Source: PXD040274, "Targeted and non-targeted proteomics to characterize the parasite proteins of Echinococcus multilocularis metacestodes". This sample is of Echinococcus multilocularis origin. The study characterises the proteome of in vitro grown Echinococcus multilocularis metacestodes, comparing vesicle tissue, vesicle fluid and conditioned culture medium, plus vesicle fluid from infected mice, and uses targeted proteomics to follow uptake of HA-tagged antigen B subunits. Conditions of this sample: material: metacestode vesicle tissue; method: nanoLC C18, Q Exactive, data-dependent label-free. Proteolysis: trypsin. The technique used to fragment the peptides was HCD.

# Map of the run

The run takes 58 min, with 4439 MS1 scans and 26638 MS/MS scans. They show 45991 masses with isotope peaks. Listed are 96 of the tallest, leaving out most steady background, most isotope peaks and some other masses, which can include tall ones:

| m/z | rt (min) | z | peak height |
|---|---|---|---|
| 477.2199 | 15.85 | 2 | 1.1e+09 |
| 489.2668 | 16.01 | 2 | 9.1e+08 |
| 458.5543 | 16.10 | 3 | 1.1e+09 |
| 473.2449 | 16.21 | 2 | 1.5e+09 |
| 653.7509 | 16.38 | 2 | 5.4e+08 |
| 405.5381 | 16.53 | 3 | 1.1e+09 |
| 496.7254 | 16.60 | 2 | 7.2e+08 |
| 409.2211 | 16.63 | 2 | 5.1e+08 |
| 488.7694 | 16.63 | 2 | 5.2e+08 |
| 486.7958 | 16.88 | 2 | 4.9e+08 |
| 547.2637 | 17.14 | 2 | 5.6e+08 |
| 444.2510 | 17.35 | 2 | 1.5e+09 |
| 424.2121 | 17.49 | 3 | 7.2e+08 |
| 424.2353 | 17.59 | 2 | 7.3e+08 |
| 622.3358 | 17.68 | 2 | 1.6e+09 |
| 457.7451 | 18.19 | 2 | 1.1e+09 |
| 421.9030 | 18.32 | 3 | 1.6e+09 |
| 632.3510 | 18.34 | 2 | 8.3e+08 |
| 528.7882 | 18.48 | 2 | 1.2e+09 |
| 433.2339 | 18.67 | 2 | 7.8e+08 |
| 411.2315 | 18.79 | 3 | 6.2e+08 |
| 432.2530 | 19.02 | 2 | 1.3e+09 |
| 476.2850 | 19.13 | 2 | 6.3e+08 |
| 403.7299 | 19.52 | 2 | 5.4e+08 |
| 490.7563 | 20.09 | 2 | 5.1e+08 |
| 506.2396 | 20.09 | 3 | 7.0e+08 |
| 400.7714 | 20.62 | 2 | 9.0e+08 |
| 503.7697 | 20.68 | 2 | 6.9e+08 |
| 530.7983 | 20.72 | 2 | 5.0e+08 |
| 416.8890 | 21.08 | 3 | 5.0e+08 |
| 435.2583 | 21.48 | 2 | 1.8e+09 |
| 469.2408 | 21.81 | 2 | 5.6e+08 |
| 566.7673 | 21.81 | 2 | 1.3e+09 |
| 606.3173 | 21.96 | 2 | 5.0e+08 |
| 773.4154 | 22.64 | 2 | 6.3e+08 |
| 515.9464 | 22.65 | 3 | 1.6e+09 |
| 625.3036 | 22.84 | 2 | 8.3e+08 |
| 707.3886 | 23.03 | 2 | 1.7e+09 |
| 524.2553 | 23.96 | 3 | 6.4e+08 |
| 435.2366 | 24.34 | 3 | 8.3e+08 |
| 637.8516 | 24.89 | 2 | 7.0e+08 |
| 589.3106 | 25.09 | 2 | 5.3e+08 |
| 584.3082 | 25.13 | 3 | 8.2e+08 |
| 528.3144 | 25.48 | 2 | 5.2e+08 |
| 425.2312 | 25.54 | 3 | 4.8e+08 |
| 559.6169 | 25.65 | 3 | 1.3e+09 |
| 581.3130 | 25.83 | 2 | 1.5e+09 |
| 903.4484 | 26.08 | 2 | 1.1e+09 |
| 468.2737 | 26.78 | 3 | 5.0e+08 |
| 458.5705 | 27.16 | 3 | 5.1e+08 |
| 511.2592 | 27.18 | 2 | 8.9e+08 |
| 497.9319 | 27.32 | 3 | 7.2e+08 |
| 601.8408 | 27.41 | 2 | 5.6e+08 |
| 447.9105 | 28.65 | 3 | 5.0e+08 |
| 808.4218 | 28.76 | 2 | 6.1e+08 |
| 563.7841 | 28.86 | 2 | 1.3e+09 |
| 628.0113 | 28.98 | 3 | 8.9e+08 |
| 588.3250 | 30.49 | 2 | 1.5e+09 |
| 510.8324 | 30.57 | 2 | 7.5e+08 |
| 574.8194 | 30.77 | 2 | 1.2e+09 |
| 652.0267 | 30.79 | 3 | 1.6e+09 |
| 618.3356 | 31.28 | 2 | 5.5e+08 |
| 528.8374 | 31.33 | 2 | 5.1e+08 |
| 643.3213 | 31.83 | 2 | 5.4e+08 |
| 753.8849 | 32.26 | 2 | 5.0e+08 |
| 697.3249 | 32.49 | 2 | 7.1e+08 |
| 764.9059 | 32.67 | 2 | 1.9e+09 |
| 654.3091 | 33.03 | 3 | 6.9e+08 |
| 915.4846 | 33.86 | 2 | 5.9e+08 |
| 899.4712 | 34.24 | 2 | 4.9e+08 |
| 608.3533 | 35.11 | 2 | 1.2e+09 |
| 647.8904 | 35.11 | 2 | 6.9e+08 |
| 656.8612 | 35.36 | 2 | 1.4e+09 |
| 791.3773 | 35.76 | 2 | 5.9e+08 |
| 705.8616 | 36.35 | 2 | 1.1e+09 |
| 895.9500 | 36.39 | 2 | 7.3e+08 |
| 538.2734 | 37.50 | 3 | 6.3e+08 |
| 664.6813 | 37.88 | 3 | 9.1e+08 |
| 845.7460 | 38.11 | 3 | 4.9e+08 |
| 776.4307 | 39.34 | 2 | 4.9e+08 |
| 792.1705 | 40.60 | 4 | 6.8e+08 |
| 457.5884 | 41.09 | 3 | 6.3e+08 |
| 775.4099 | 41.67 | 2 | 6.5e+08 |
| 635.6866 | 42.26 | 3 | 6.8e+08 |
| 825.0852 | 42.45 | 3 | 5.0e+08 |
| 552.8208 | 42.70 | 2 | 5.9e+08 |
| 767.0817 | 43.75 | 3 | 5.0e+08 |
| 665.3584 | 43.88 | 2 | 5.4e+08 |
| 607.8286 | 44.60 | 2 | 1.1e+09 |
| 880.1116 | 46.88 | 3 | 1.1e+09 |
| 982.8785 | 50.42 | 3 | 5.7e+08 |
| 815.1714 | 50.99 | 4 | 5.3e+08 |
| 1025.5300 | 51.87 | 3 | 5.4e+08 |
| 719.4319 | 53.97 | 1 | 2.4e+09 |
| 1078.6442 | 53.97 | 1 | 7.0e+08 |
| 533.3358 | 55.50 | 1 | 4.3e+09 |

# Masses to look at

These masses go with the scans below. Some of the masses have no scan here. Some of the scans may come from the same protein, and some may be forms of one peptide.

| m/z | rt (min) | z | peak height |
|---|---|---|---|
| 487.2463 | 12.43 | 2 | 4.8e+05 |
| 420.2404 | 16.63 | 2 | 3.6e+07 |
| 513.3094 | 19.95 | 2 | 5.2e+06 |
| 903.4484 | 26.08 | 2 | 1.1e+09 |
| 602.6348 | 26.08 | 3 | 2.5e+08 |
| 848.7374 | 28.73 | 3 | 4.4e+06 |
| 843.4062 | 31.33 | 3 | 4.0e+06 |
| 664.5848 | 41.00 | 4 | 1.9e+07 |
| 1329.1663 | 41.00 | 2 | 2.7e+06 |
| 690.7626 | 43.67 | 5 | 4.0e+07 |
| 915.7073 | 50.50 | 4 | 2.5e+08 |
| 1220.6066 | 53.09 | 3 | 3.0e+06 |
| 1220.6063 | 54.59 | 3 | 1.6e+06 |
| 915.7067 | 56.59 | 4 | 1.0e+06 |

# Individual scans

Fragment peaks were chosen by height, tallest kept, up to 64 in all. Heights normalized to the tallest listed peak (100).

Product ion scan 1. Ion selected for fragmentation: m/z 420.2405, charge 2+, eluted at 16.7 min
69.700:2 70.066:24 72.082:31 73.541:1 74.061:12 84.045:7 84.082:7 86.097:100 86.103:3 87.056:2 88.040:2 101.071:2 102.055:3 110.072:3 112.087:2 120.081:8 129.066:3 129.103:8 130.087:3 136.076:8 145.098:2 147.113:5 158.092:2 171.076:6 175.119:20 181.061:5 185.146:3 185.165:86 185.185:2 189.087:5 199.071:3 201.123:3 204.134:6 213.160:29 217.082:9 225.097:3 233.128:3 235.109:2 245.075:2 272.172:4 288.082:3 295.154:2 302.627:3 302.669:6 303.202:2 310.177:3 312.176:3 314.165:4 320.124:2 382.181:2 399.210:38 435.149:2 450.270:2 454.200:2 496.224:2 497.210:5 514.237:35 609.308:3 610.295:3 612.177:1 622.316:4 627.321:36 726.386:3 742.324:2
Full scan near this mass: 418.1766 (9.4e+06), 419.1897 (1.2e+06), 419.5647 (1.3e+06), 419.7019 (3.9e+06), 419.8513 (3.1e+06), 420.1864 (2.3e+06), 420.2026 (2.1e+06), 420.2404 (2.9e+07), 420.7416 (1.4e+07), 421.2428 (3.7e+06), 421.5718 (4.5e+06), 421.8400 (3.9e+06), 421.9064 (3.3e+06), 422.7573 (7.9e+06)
Peaks accounted for: y1 +R (175.12), y2 +H (312.18), y3 +S (399.21), y4 +D (514.24), y5 +I (627.32), y5++ (314.17), y6 +V (726.39), b2 +LV (213.16), y1-NH3 (158.09), y2-NH3 (295.15), y3-NH3 (382.18), y4-H2O (496.22), y4-NH3 (497.21), y5-H2O (609.31), y5-NH3 (610.30), a2 (185.17), SH internal (225.10), immonium V (72.08), immonium L/I (86.10), immonium D (88.04), immonium H (110.07), immonium R-NH3 (112.09)
Likeliest peptide: LVIDSHR (99%)
From: Glyceraldehyde-3-phosphate dehydrogenase (Q27652)

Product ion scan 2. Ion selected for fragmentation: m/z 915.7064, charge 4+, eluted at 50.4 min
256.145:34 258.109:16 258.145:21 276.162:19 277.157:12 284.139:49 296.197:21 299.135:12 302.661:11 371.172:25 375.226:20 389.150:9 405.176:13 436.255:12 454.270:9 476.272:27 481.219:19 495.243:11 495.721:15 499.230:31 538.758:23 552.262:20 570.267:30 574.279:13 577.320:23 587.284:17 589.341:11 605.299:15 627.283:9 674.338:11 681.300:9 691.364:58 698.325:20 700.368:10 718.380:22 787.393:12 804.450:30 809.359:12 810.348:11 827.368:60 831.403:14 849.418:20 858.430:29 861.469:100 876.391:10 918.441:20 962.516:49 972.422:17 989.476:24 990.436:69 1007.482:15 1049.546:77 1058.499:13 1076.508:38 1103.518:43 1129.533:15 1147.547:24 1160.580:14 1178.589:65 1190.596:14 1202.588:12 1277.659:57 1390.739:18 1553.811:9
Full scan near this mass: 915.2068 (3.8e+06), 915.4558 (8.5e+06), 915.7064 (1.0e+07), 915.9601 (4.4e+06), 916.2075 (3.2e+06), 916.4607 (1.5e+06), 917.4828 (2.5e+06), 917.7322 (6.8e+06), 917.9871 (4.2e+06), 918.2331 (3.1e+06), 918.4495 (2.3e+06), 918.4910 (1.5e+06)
Peaks accounted for: y3 +VEK (375.23), y4 +T (476.27), y5 +T (577.32), y6 +N (691.36), y7 +I (804.45), y8 +G (861.47), y9 +T (962.52), y10 +S (1049.55), y11 +E (1178.59), y12 +V (1277.66), y13 +I (1390.74), y14 +Y (1553.81), b5 (589.34), b6 +E (718.38), b7 +M (849.42), b9 +SA (1007.48), y2-H2O (258.15), y6-NH3 (674.34), y11-H2O (1160.58), b3-H2O (296.20), b6-H2O (700.37), b7-H2O (831.40), b8-H2O (918.44), b9-H2O (989.48), b10-H2O (1076.51), b11-H2O (1147.55), QE internal (258.11), YI internal (277.16), QEM internal (389.15), FQE internal (405.18)
Likeliest peptide: ITVFQEMSASAVPW(ox)SQAGAEYIVESTGINTTVEK (75%); ITVFQEMSASAVP(ox)WSQAGAEYIVESTGINTTVEK (10%)
These differ only in where the modification sits.
From: Glyceraldehyde-3-phosphate dehydrogenase (Q27652)

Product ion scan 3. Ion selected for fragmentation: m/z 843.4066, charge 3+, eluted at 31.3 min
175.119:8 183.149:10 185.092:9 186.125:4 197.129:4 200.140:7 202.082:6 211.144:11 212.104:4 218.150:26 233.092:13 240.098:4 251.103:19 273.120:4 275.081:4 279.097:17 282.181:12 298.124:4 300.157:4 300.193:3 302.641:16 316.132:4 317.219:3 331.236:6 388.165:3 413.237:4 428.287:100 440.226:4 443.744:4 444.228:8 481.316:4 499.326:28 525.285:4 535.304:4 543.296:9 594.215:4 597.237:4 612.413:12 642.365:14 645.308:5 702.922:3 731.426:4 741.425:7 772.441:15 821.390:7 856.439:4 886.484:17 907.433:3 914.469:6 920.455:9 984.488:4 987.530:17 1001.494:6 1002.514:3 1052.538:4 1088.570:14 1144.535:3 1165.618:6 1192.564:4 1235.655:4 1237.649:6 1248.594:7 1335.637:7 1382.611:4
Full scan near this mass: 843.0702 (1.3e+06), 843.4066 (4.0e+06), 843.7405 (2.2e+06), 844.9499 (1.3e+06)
Peaks accounted for: y2 +AK (218.15), y3 +L (331.24), y4 +P (428.29), y5 +A (499.33), y6 +L (612.41), y7 +C(cam) (772.44), y8 +N (886.48), y8++ (443.74), y9 +T (987.53), y10 +T (1088.57), y11 +C(cam) (1248.59), y12 +S (1335.64), b2 +YD (279.10), b5 +PSM (594.22), b7 +KV (821.39), b8 +V (920.46), b11 +SNA (1192.56), y2-H2O (200.14), a2 (251.10), PL-CO internal (183.15), PS internal (185.09), SN internal (202.08), PL internal (211.14), SNA internal (273.12), NC(cam) internal (275.08), LAP internal (282.18), PSM-H2O internal (298.12), PSM internal (316.13), NC(cam)L internal (388.17), PSMK internal (444.23), PSMKV internal (543.30), PSMKVV internal (642.37)
Likeliest peptide: YDPSMKVVSNASC(cam)TTNC(cam)LAPLAK with an M+1 precursor (99%)
From: Glyceraldehyde-3-phosphate dehydrogenase (Q27652)

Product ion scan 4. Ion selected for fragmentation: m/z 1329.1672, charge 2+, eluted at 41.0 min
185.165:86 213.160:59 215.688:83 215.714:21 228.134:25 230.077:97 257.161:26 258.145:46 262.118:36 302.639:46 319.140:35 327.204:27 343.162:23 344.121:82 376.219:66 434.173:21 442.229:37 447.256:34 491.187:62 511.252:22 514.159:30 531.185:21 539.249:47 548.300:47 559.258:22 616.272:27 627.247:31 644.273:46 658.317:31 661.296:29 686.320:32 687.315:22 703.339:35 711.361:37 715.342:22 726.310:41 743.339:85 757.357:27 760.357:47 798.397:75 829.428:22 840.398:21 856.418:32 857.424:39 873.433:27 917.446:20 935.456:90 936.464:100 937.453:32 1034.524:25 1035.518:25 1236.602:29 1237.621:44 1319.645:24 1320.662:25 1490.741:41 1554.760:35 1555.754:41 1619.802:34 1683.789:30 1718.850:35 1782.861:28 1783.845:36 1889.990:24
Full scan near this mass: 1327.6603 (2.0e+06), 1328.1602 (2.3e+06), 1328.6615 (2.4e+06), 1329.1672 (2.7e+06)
Peaks accounted for: y3 +TQK (376.22), y4 +A (447.26), y5 +T (548.30), y6 +Y (711.36), y7 +S (798.40), y8 +H (935.46), y9 +V (1034.52), y11 +TT (1236.60), b2 +VI (213.16), b3 +N (327.20), b4 +D (442.23), b6 +NF (703.34), b7 +G (760.36), b8 +I (873.43), y2-H2O (257.16), y2-NH3 (258.15), y8-H2O (917.45), b5-NH3 (539.25), b6-NH3 (686.32), b7-NH3 (743.34), b8-NH3 (856.42), a2 (185.17), NFG internal (319.14), IND internal (343.16), NDN internal (344.12), NDNF internal (491.19), b8-NH3 13C (857.42), y8 13C (936.46)
Likeliest peptide: VINDNFGIVEGLM(ox)TTVHSYTATQK with an M+3 precursor (99%)
From: Glyceraldehyde-3-phosphate dehydrogenase (Q27652)

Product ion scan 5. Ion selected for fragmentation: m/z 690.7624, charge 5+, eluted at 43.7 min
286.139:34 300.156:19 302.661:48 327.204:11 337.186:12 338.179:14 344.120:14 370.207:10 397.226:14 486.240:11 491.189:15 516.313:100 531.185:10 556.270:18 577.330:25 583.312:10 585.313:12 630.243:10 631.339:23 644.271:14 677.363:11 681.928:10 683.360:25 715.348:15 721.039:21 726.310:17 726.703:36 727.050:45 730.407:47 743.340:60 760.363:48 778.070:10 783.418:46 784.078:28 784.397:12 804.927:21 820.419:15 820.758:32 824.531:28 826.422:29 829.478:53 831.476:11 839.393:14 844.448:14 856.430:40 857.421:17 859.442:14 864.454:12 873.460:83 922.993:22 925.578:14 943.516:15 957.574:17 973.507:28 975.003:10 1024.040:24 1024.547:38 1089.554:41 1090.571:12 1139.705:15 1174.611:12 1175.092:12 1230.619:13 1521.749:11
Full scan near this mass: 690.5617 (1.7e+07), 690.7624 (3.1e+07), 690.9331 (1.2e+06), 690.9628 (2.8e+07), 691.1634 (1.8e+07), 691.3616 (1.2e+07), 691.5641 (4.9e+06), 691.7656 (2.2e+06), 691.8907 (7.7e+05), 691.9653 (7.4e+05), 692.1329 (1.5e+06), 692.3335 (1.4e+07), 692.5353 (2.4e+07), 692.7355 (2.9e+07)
Peaks accounted for: y5 (516.31), y6 +D (631.34), y7 +V (730.41), y8 +V (829.48), y9 +K (957.57), y15++ (804.93), y17++ +VH (922.99), y18++ +T (973.51), y19++ +T (1024.04), y20++ +M (1089.55), y20+++ (726.70), y22++ +GL (1174.61), y22+++ (783.42), y23+++ +E (826.42), y24+++ +V (859.44), b3 +VIN (327.20), b5 +DN (556.27), b7 +FG (760.36), b8 +I (873.46), y16-H2O++ (864.45), y23-NH3++ (1230.62), b7-NH3 (743.34), b8-NH3 (856.43), VEG internal (286.14), EGL internal (300.16), TVH internal (338.18), NDN internal (344.12), GPSK internal (370.21), NDNF internal (491.19), y19++ 13C (1024.55)
Likeliest peptide: VINDNFGIVEGLMTTVHSYTATQKVVDGPSKK with an M+1 precursor (99%)
From: Glyceraldehyde-3-phosphate dehydrogenase (Q27652)

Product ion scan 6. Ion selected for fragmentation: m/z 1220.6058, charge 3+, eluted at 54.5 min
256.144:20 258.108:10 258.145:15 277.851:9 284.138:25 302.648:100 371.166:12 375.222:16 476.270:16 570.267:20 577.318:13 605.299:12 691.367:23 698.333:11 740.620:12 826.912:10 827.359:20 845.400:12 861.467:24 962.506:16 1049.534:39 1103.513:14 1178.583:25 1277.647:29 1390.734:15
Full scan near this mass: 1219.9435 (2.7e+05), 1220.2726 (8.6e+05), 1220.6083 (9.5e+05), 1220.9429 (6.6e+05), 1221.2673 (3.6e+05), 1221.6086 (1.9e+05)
Peaks accounted for: y3 +VEK (375.22), y4 +T (476.27), y5 +T (577.32), y6 +N (691.37), y8 +GI (861.47), y9 +T (962.51), y10 +S (1049.53), y11 +E (1178.58), y12 +V (1277.65), y13 +I (1390.73), y2-H2O (258.15), PW-CO internal (256.14), QE internal (258.11), PW internal (284.14), PWS internal (371.17), PWSQA internal (570.27)
Likeliest peptide: ITVFQEM(ox)SASAVPWSQAGAEYIVESTGINTTVEK (90%)
From: Glyceraldehyde-3-phosphate dehydrogenase (Q27652)

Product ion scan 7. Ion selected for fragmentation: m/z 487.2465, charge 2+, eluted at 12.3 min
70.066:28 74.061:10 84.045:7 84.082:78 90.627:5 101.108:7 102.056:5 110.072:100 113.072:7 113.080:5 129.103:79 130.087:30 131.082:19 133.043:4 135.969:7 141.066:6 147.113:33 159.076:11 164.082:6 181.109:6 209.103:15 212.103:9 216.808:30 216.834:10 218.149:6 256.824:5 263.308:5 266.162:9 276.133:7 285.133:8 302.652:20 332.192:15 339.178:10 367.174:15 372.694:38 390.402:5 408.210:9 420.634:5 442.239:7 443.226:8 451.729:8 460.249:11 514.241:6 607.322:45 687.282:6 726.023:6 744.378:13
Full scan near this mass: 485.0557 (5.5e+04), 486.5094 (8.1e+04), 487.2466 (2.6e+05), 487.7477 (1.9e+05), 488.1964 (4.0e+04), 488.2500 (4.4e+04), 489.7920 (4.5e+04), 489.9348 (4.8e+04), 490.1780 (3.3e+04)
Peaks accounted for: y1 +K (147.11), y2 +A (218.15), y4 +GG (332.19), y5 +Q (460.25), y6 +F (607.32), y7 +H (744.38), y7++ (372.69), y8++ +A (408.21), y9++ +S (451.73), b2 +AS (159.08), b4 +AH (367.17), b5 +F (514.24), y1-H2O (129.10), y1-NH3 (130.09), y5-NH3 (443.23), b2-H2O (141.07), b3-H2O (212.10), a2 (131.08), a4 (339.18), AH-CO internal (181.11), AH internal (209.10), FQ internal (276.13), HF internal (285.13), immonium Q-NH3 (84.05), immonium K-NH3 (84.08), immonium K (101.11), immonium H (110.07)
Likeliest peptide: ASAHFQGGAK (99%)
From: Glyceraldehyde-3-phosphate dehydrogenase (Q27652)

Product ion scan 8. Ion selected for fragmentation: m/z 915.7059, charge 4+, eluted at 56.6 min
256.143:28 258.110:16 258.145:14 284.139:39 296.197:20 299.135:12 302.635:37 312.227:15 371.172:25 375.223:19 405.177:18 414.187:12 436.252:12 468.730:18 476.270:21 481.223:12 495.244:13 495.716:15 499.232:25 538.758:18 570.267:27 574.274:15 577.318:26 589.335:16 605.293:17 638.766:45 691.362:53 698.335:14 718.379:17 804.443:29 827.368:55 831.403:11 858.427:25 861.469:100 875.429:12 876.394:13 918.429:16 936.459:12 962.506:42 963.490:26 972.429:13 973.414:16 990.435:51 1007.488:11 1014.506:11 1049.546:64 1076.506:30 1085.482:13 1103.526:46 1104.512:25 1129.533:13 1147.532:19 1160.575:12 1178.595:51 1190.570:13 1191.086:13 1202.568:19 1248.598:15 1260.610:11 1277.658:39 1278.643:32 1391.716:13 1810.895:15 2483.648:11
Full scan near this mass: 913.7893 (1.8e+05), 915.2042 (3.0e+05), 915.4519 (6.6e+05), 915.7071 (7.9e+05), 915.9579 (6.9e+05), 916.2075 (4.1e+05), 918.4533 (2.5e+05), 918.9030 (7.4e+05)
The same neutral mass as scan 6, in a different charge state, but 2 min later. A modification may sit on another residue here, which would move the fragments between the two sites. Recurring here: that scan's y4, y5, y6, y8, y9, y10, y11 and y12.
Peaks accounted for: y3 +VEK (375.22), y4 +T (476.27), y5 +T (577.32), y6 +N (691.36), y7 +I (804.44), y8 +G (861.47), y9 +T (962.51), y10 +S (1049.55), y11 +E (1178.60), y12 +V (1277.66), y17 (1810.90), b5 (589.34), b6 +E (718.38), b8 +MS (936.46), b9 +A (1007.49), y2-H2O (258.15), y11-H2O (1160.58), b3-H2O (296.20), b7-H2O (831.40), b8-H2O (918.43), b10-H2O (1076.51), b11-H2O (1147.53), QE internal (258.11), FQE internal (405.18)
Likeliest peptide: ITVFQEMSASAVPW(ox)SQAGAEYIVESTGINTTVEK (75%); ITVFQEMSASAVP(ox)WSQAGAEYIVESTGINTTVEK (10%)
These differ only in where the modification sits.
From: Glyceraldehyde-3-phosphate dehydrogenase (Q27652)

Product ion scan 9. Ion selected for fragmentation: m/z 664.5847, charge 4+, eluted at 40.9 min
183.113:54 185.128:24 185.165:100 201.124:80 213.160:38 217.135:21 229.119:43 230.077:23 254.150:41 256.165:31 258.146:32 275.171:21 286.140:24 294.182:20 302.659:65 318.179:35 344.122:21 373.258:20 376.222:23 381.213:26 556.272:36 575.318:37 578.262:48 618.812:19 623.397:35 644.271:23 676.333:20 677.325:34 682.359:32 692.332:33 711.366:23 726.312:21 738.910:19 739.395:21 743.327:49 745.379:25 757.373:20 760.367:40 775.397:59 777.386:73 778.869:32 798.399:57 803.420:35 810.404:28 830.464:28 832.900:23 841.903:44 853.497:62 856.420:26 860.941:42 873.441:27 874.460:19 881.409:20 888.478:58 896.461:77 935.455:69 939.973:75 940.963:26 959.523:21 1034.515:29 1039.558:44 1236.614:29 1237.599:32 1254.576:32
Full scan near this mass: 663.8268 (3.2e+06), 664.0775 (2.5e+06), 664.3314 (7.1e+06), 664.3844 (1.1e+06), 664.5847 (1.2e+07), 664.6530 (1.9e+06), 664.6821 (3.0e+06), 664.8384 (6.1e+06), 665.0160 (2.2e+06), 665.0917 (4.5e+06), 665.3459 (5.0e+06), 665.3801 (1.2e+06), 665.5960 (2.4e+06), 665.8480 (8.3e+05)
Peaks accounted for: y2 +QK (275.17), y3 +T (376.22), y6 +YTA (711.37), y7 +S (798.40), y8 +H (935.46), y9 +V (1034.52), y11 +TT (1236.61), y11++ (618.81), y12++ +M(ox) (692.33), y14++ +GL (777.39), y15++ +E (841.90), b2 +VI (213.16), b5 +NDN (556.27), b7 +FG (760.37), b8 +I (873.44), y2-NH3 (258.15), y15-H2O++ (832.90), b7-NH3 (743.33), b8-NH3 (856.42), a2 (185.17), VEG internal (286.14), FGI internal (318.18), NDN internal (344.12)
Likeliest peptide: VINDNFGIVEGLM(ox)TTVHSYTATQK with an M+1 precursor (99%)
From: Glyceraldehyde-3-phosphate dehydrogenase (Q27652)

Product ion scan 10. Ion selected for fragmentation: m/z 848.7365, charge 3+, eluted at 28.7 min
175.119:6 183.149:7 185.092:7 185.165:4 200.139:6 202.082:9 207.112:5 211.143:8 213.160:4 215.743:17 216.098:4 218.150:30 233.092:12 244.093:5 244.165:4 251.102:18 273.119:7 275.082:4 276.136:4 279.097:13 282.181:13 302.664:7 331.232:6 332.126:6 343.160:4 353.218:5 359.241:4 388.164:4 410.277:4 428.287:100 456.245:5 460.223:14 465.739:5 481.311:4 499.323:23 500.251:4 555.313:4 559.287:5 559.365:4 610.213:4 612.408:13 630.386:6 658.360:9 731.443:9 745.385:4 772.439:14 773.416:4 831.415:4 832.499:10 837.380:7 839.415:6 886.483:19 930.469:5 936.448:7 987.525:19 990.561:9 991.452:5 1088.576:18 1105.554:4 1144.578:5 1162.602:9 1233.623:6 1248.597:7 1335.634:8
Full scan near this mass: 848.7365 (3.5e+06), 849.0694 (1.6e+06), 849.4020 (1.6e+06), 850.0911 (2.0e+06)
Peaks accounted for: y2 +AK (218.15), y3 +L (331.23), y4 +P (428.29), y5 +A (499.32), y6 +L (612.41), y7 +C(cam) (772.44), y8 +N (886.48), y9 +T (987.53), y10 +T (1088.58), y11 +C(cam) (1248.60), y12 +S (1335.63), b2 +YD (279.10), b5 +PSM(ox) (610.21), b7 +KV (837.38), b8 +V (936.45), y2-H2O (200.14), y4-H2O (410.28), a2 (251.10), PL-CO internal (183.15), PS internal (185.09), SN internal (202.08), PL internal (211.14), TN internal (216.10), SNA internal (273.12), NC(cam) internal (275.08), M(ox)K internal (276.14), LAP internal (282.18), PSM(ox) internal (332.13), APLA internal (353.22), NC(cam)L internal (388.16), PSM(ox)K internal (460.22), PSM(ox)KV internal (559.29), PSM(ox)KVV internal (658.36)
Likeliest peptide: YDPSM(ox)KVVSNASC(cam)TTNC(cam)LAPLAK with an M+1 precursor (95%)
From: Glyceraldehyde-3-phosphate dehydrogenase (Q27652)

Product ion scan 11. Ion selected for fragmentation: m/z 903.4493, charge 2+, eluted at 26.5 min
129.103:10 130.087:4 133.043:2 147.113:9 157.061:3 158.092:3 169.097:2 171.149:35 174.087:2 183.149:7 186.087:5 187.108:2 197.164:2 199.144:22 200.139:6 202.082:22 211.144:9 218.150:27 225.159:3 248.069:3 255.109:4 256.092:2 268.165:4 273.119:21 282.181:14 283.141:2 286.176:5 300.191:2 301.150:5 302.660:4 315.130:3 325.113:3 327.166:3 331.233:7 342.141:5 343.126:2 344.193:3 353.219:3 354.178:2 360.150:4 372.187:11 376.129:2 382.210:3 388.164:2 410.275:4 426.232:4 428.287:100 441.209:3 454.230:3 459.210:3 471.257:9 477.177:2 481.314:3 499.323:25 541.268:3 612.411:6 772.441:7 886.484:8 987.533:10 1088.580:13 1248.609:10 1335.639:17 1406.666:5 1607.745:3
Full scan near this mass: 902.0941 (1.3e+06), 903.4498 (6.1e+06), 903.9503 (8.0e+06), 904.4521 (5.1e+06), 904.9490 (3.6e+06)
Peaks accounted for: y1 +K (147.11), y2 +A (218.15), y3 +L (331.23), y4 +P (428.29), y5 +A (499.32), y6 +L (612.41), y7 +C(cam) (772.44), y8 +N (886.48), y9 +T (987.53), y10 +T (1088.58), y11 +C(cam) (1248.61), y12 +S (1335.64), y13 +A (1406.67), y15 +SN (1607.75), b2 +VV (199.14), b3 +S (286.18), b5 +NA (471.26), y1-H2O (129.10), y1-NH3 (130.09), y2-H2O (200.14), y4-H2O (410.28), b3-H2O (268.17), b4-H2O (382.21), b5-NH3 (454.23), b6-NH3 (541.27), a2 (171.15), NA-CO internal (158.09), AP internal (169.10), SN-CO internal (174.09), PL-CO internal (183.15), NA internal (186.09), VS internal (187.11), SN internal (202.08), PL internal (211.14), SC(cam) internal (248.07), SNA-H2O internal (255.11), SNA internal (273.12), LAP internal (282.18), VSN-H2O internal (283.14), VSN internal (301.15), APLA internal (353.22), SNAS internal (360.15), VSNA internal (372.19), TNC(cam) internal (376.13), NC(cam)L internal (388.16), C(cam)TTN internal (477.18), immonium C(cam) (133.04)
Likeliest peptide: VVSNASC(cam)TTNC(cam)LAPLAK (99%)
From: Glyceraldehyde-3-phosphate dehydrogenase (Q27652)

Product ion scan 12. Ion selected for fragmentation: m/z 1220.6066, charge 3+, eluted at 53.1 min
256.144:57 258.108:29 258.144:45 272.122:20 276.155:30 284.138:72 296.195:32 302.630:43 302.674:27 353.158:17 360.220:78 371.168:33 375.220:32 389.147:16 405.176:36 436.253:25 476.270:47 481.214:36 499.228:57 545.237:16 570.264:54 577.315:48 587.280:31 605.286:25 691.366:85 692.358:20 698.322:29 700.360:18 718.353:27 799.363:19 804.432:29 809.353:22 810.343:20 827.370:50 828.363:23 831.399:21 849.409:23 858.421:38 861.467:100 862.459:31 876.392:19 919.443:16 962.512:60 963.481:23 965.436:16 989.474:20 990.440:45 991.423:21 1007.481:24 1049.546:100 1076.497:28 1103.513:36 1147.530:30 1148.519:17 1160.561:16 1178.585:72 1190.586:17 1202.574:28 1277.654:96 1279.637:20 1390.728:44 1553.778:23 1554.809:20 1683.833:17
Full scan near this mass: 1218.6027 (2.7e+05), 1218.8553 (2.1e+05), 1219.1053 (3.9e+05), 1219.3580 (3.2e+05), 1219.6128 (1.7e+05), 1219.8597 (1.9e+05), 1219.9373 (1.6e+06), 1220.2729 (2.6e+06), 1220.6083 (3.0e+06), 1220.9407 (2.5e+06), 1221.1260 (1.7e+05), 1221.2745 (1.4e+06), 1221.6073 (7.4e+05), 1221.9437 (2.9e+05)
The same precursor as scan 6. A modification may sit on another residue here, which would move the fragments between the two sites. Recurring here: that scan's y5, y6, y8, y9, y10, y11, y12 and y13.
Peaks accounted for: y2 +EK (276.16), y3 +V (375.22), y4 +T (476.27), y5 +T (577.32), y6 +N (691.37), y7 +I (804.43), y8 +G (861.47), y9 +T (962.51), y10 +S (1049.55), y11 +E (1178.59), y12 +V (1277.65), y13 +I (1390.73), y14 +Y (1553.78), b7 (849.41), b9 +SA (1007.48), y2-H2O (258.14), y11-H2O (1160.56), b3-H2O (296.20), b6-H2O (700.36), b7-H2O (831.40), b9-H2O (989.47), b10-H2O (1076.50), b11-H2O (1147.53), b11-NH3 (1148.52), QE internal (258.11), QEM internal (389.15), FQE internal (405.18)
Likeliest peptide: ITVFQEMSASAVPW(ox)SQAGAEYIVESTGINTTVEK (70%); ITVFQEMSASAVP(ox)WSQAGAEYIVESTGINTTVEK (10%); ITVFQEM(ox)SASAVPWSQAGAEYIVESTGINTTVEK (10%)
These differ only in where the modification sits.
From: Glyceraldehyde-3-phosphate dehydrogenase (Q27652)

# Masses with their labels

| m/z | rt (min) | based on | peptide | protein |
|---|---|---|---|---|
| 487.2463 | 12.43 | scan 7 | ASAHFQGGAK | Glyceraldehyde-3-phosphate dehydrogenase (Q27652) |
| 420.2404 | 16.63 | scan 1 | LVIDSHR | Glyceraldehyde-3-phosphate dehydrogenase (Q27652) |
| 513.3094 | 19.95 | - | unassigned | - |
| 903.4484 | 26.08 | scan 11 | VVSNASC(cam)TTNC(cam)LAPLAK | Glyceraldehyde-3-phosphate dehydrogenase (Q27652) |
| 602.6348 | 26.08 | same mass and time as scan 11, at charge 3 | VVSNASC(cam)TTNC(cam)LAPLAK | Glyceraldehyde-3-phosphate dehydrogenase (Q27652) |
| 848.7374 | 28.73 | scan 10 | YDPSM(ox)KVVSNASC(cam)TTNC(cam)LAPLAK with an M+1 precursor | Glyceraldehyde-3-phosphate dehydrogenase (Q27652) |
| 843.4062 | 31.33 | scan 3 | YDPSMKVVSNASC(cam)TTNC(cam)LAPLAK with an M+1 precursor | Glyceraldehyde-3-phosphate dehydrogenase (Q27652) |
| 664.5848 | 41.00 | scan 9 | VINDNFGIVEGLM(ox)TTVHSYTATQK with an M+1 precursor | Glyceraldehyde-3-phosphate dehydrogenase (Q27652) |
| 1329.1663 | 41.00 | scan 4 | VINDNFGIVEGLM(ox)TTVHSYTATQK with an M+3 precursor | Glyceraldehyde-3-phosphate dehydrogenase (Q27652) |
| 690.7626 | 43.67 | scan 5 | VINDNFGIVEGLMTTVHSYTATQKVVDGPSKK with an M+1 precursor | Glyceraldehyde-3-phosphate dehydrogenase (Q27652) |
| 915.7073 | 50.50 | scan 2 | ITVFQEMSASAVPW(ox)SQAGAEYIVESTGINTTVEK (site uncertain) | Glyceraldehyde-3-phosphate dehydrogenase (Q27652) |
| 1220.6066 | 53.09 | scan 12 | ITVFQEMSASAVPW(ox)SQAGAEYIVESTGINTTVEK (site uncertain) | Glyceraldehyde-3-phosphate dehydrogenase (Q27652) |
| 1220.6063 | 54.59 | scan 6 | ITVFQEM(ox)SASAVPWSQAGAEYIVESTGINTTVEK | Glyceraldehyde-3-phosphate dehydrogenase (Q27652) |
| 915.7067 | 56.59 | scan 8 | ITVFQEMSASAVPW(ox)SQAGAEYIVESTGINTTVEK (site uncertain) | Glyceraldehyde-3-phosphate dehydrogenase (Q27652) |

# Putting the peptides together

- Scans 1, 2, 3, 4, 5, 6, 7, 8, 9, 10, 11 and 12: 7 peptides of Glyceraldehyde-3-phosphate dehydrogenase (Q27652). These scans cover residues 66-116 and 139-193 of its 336 residues.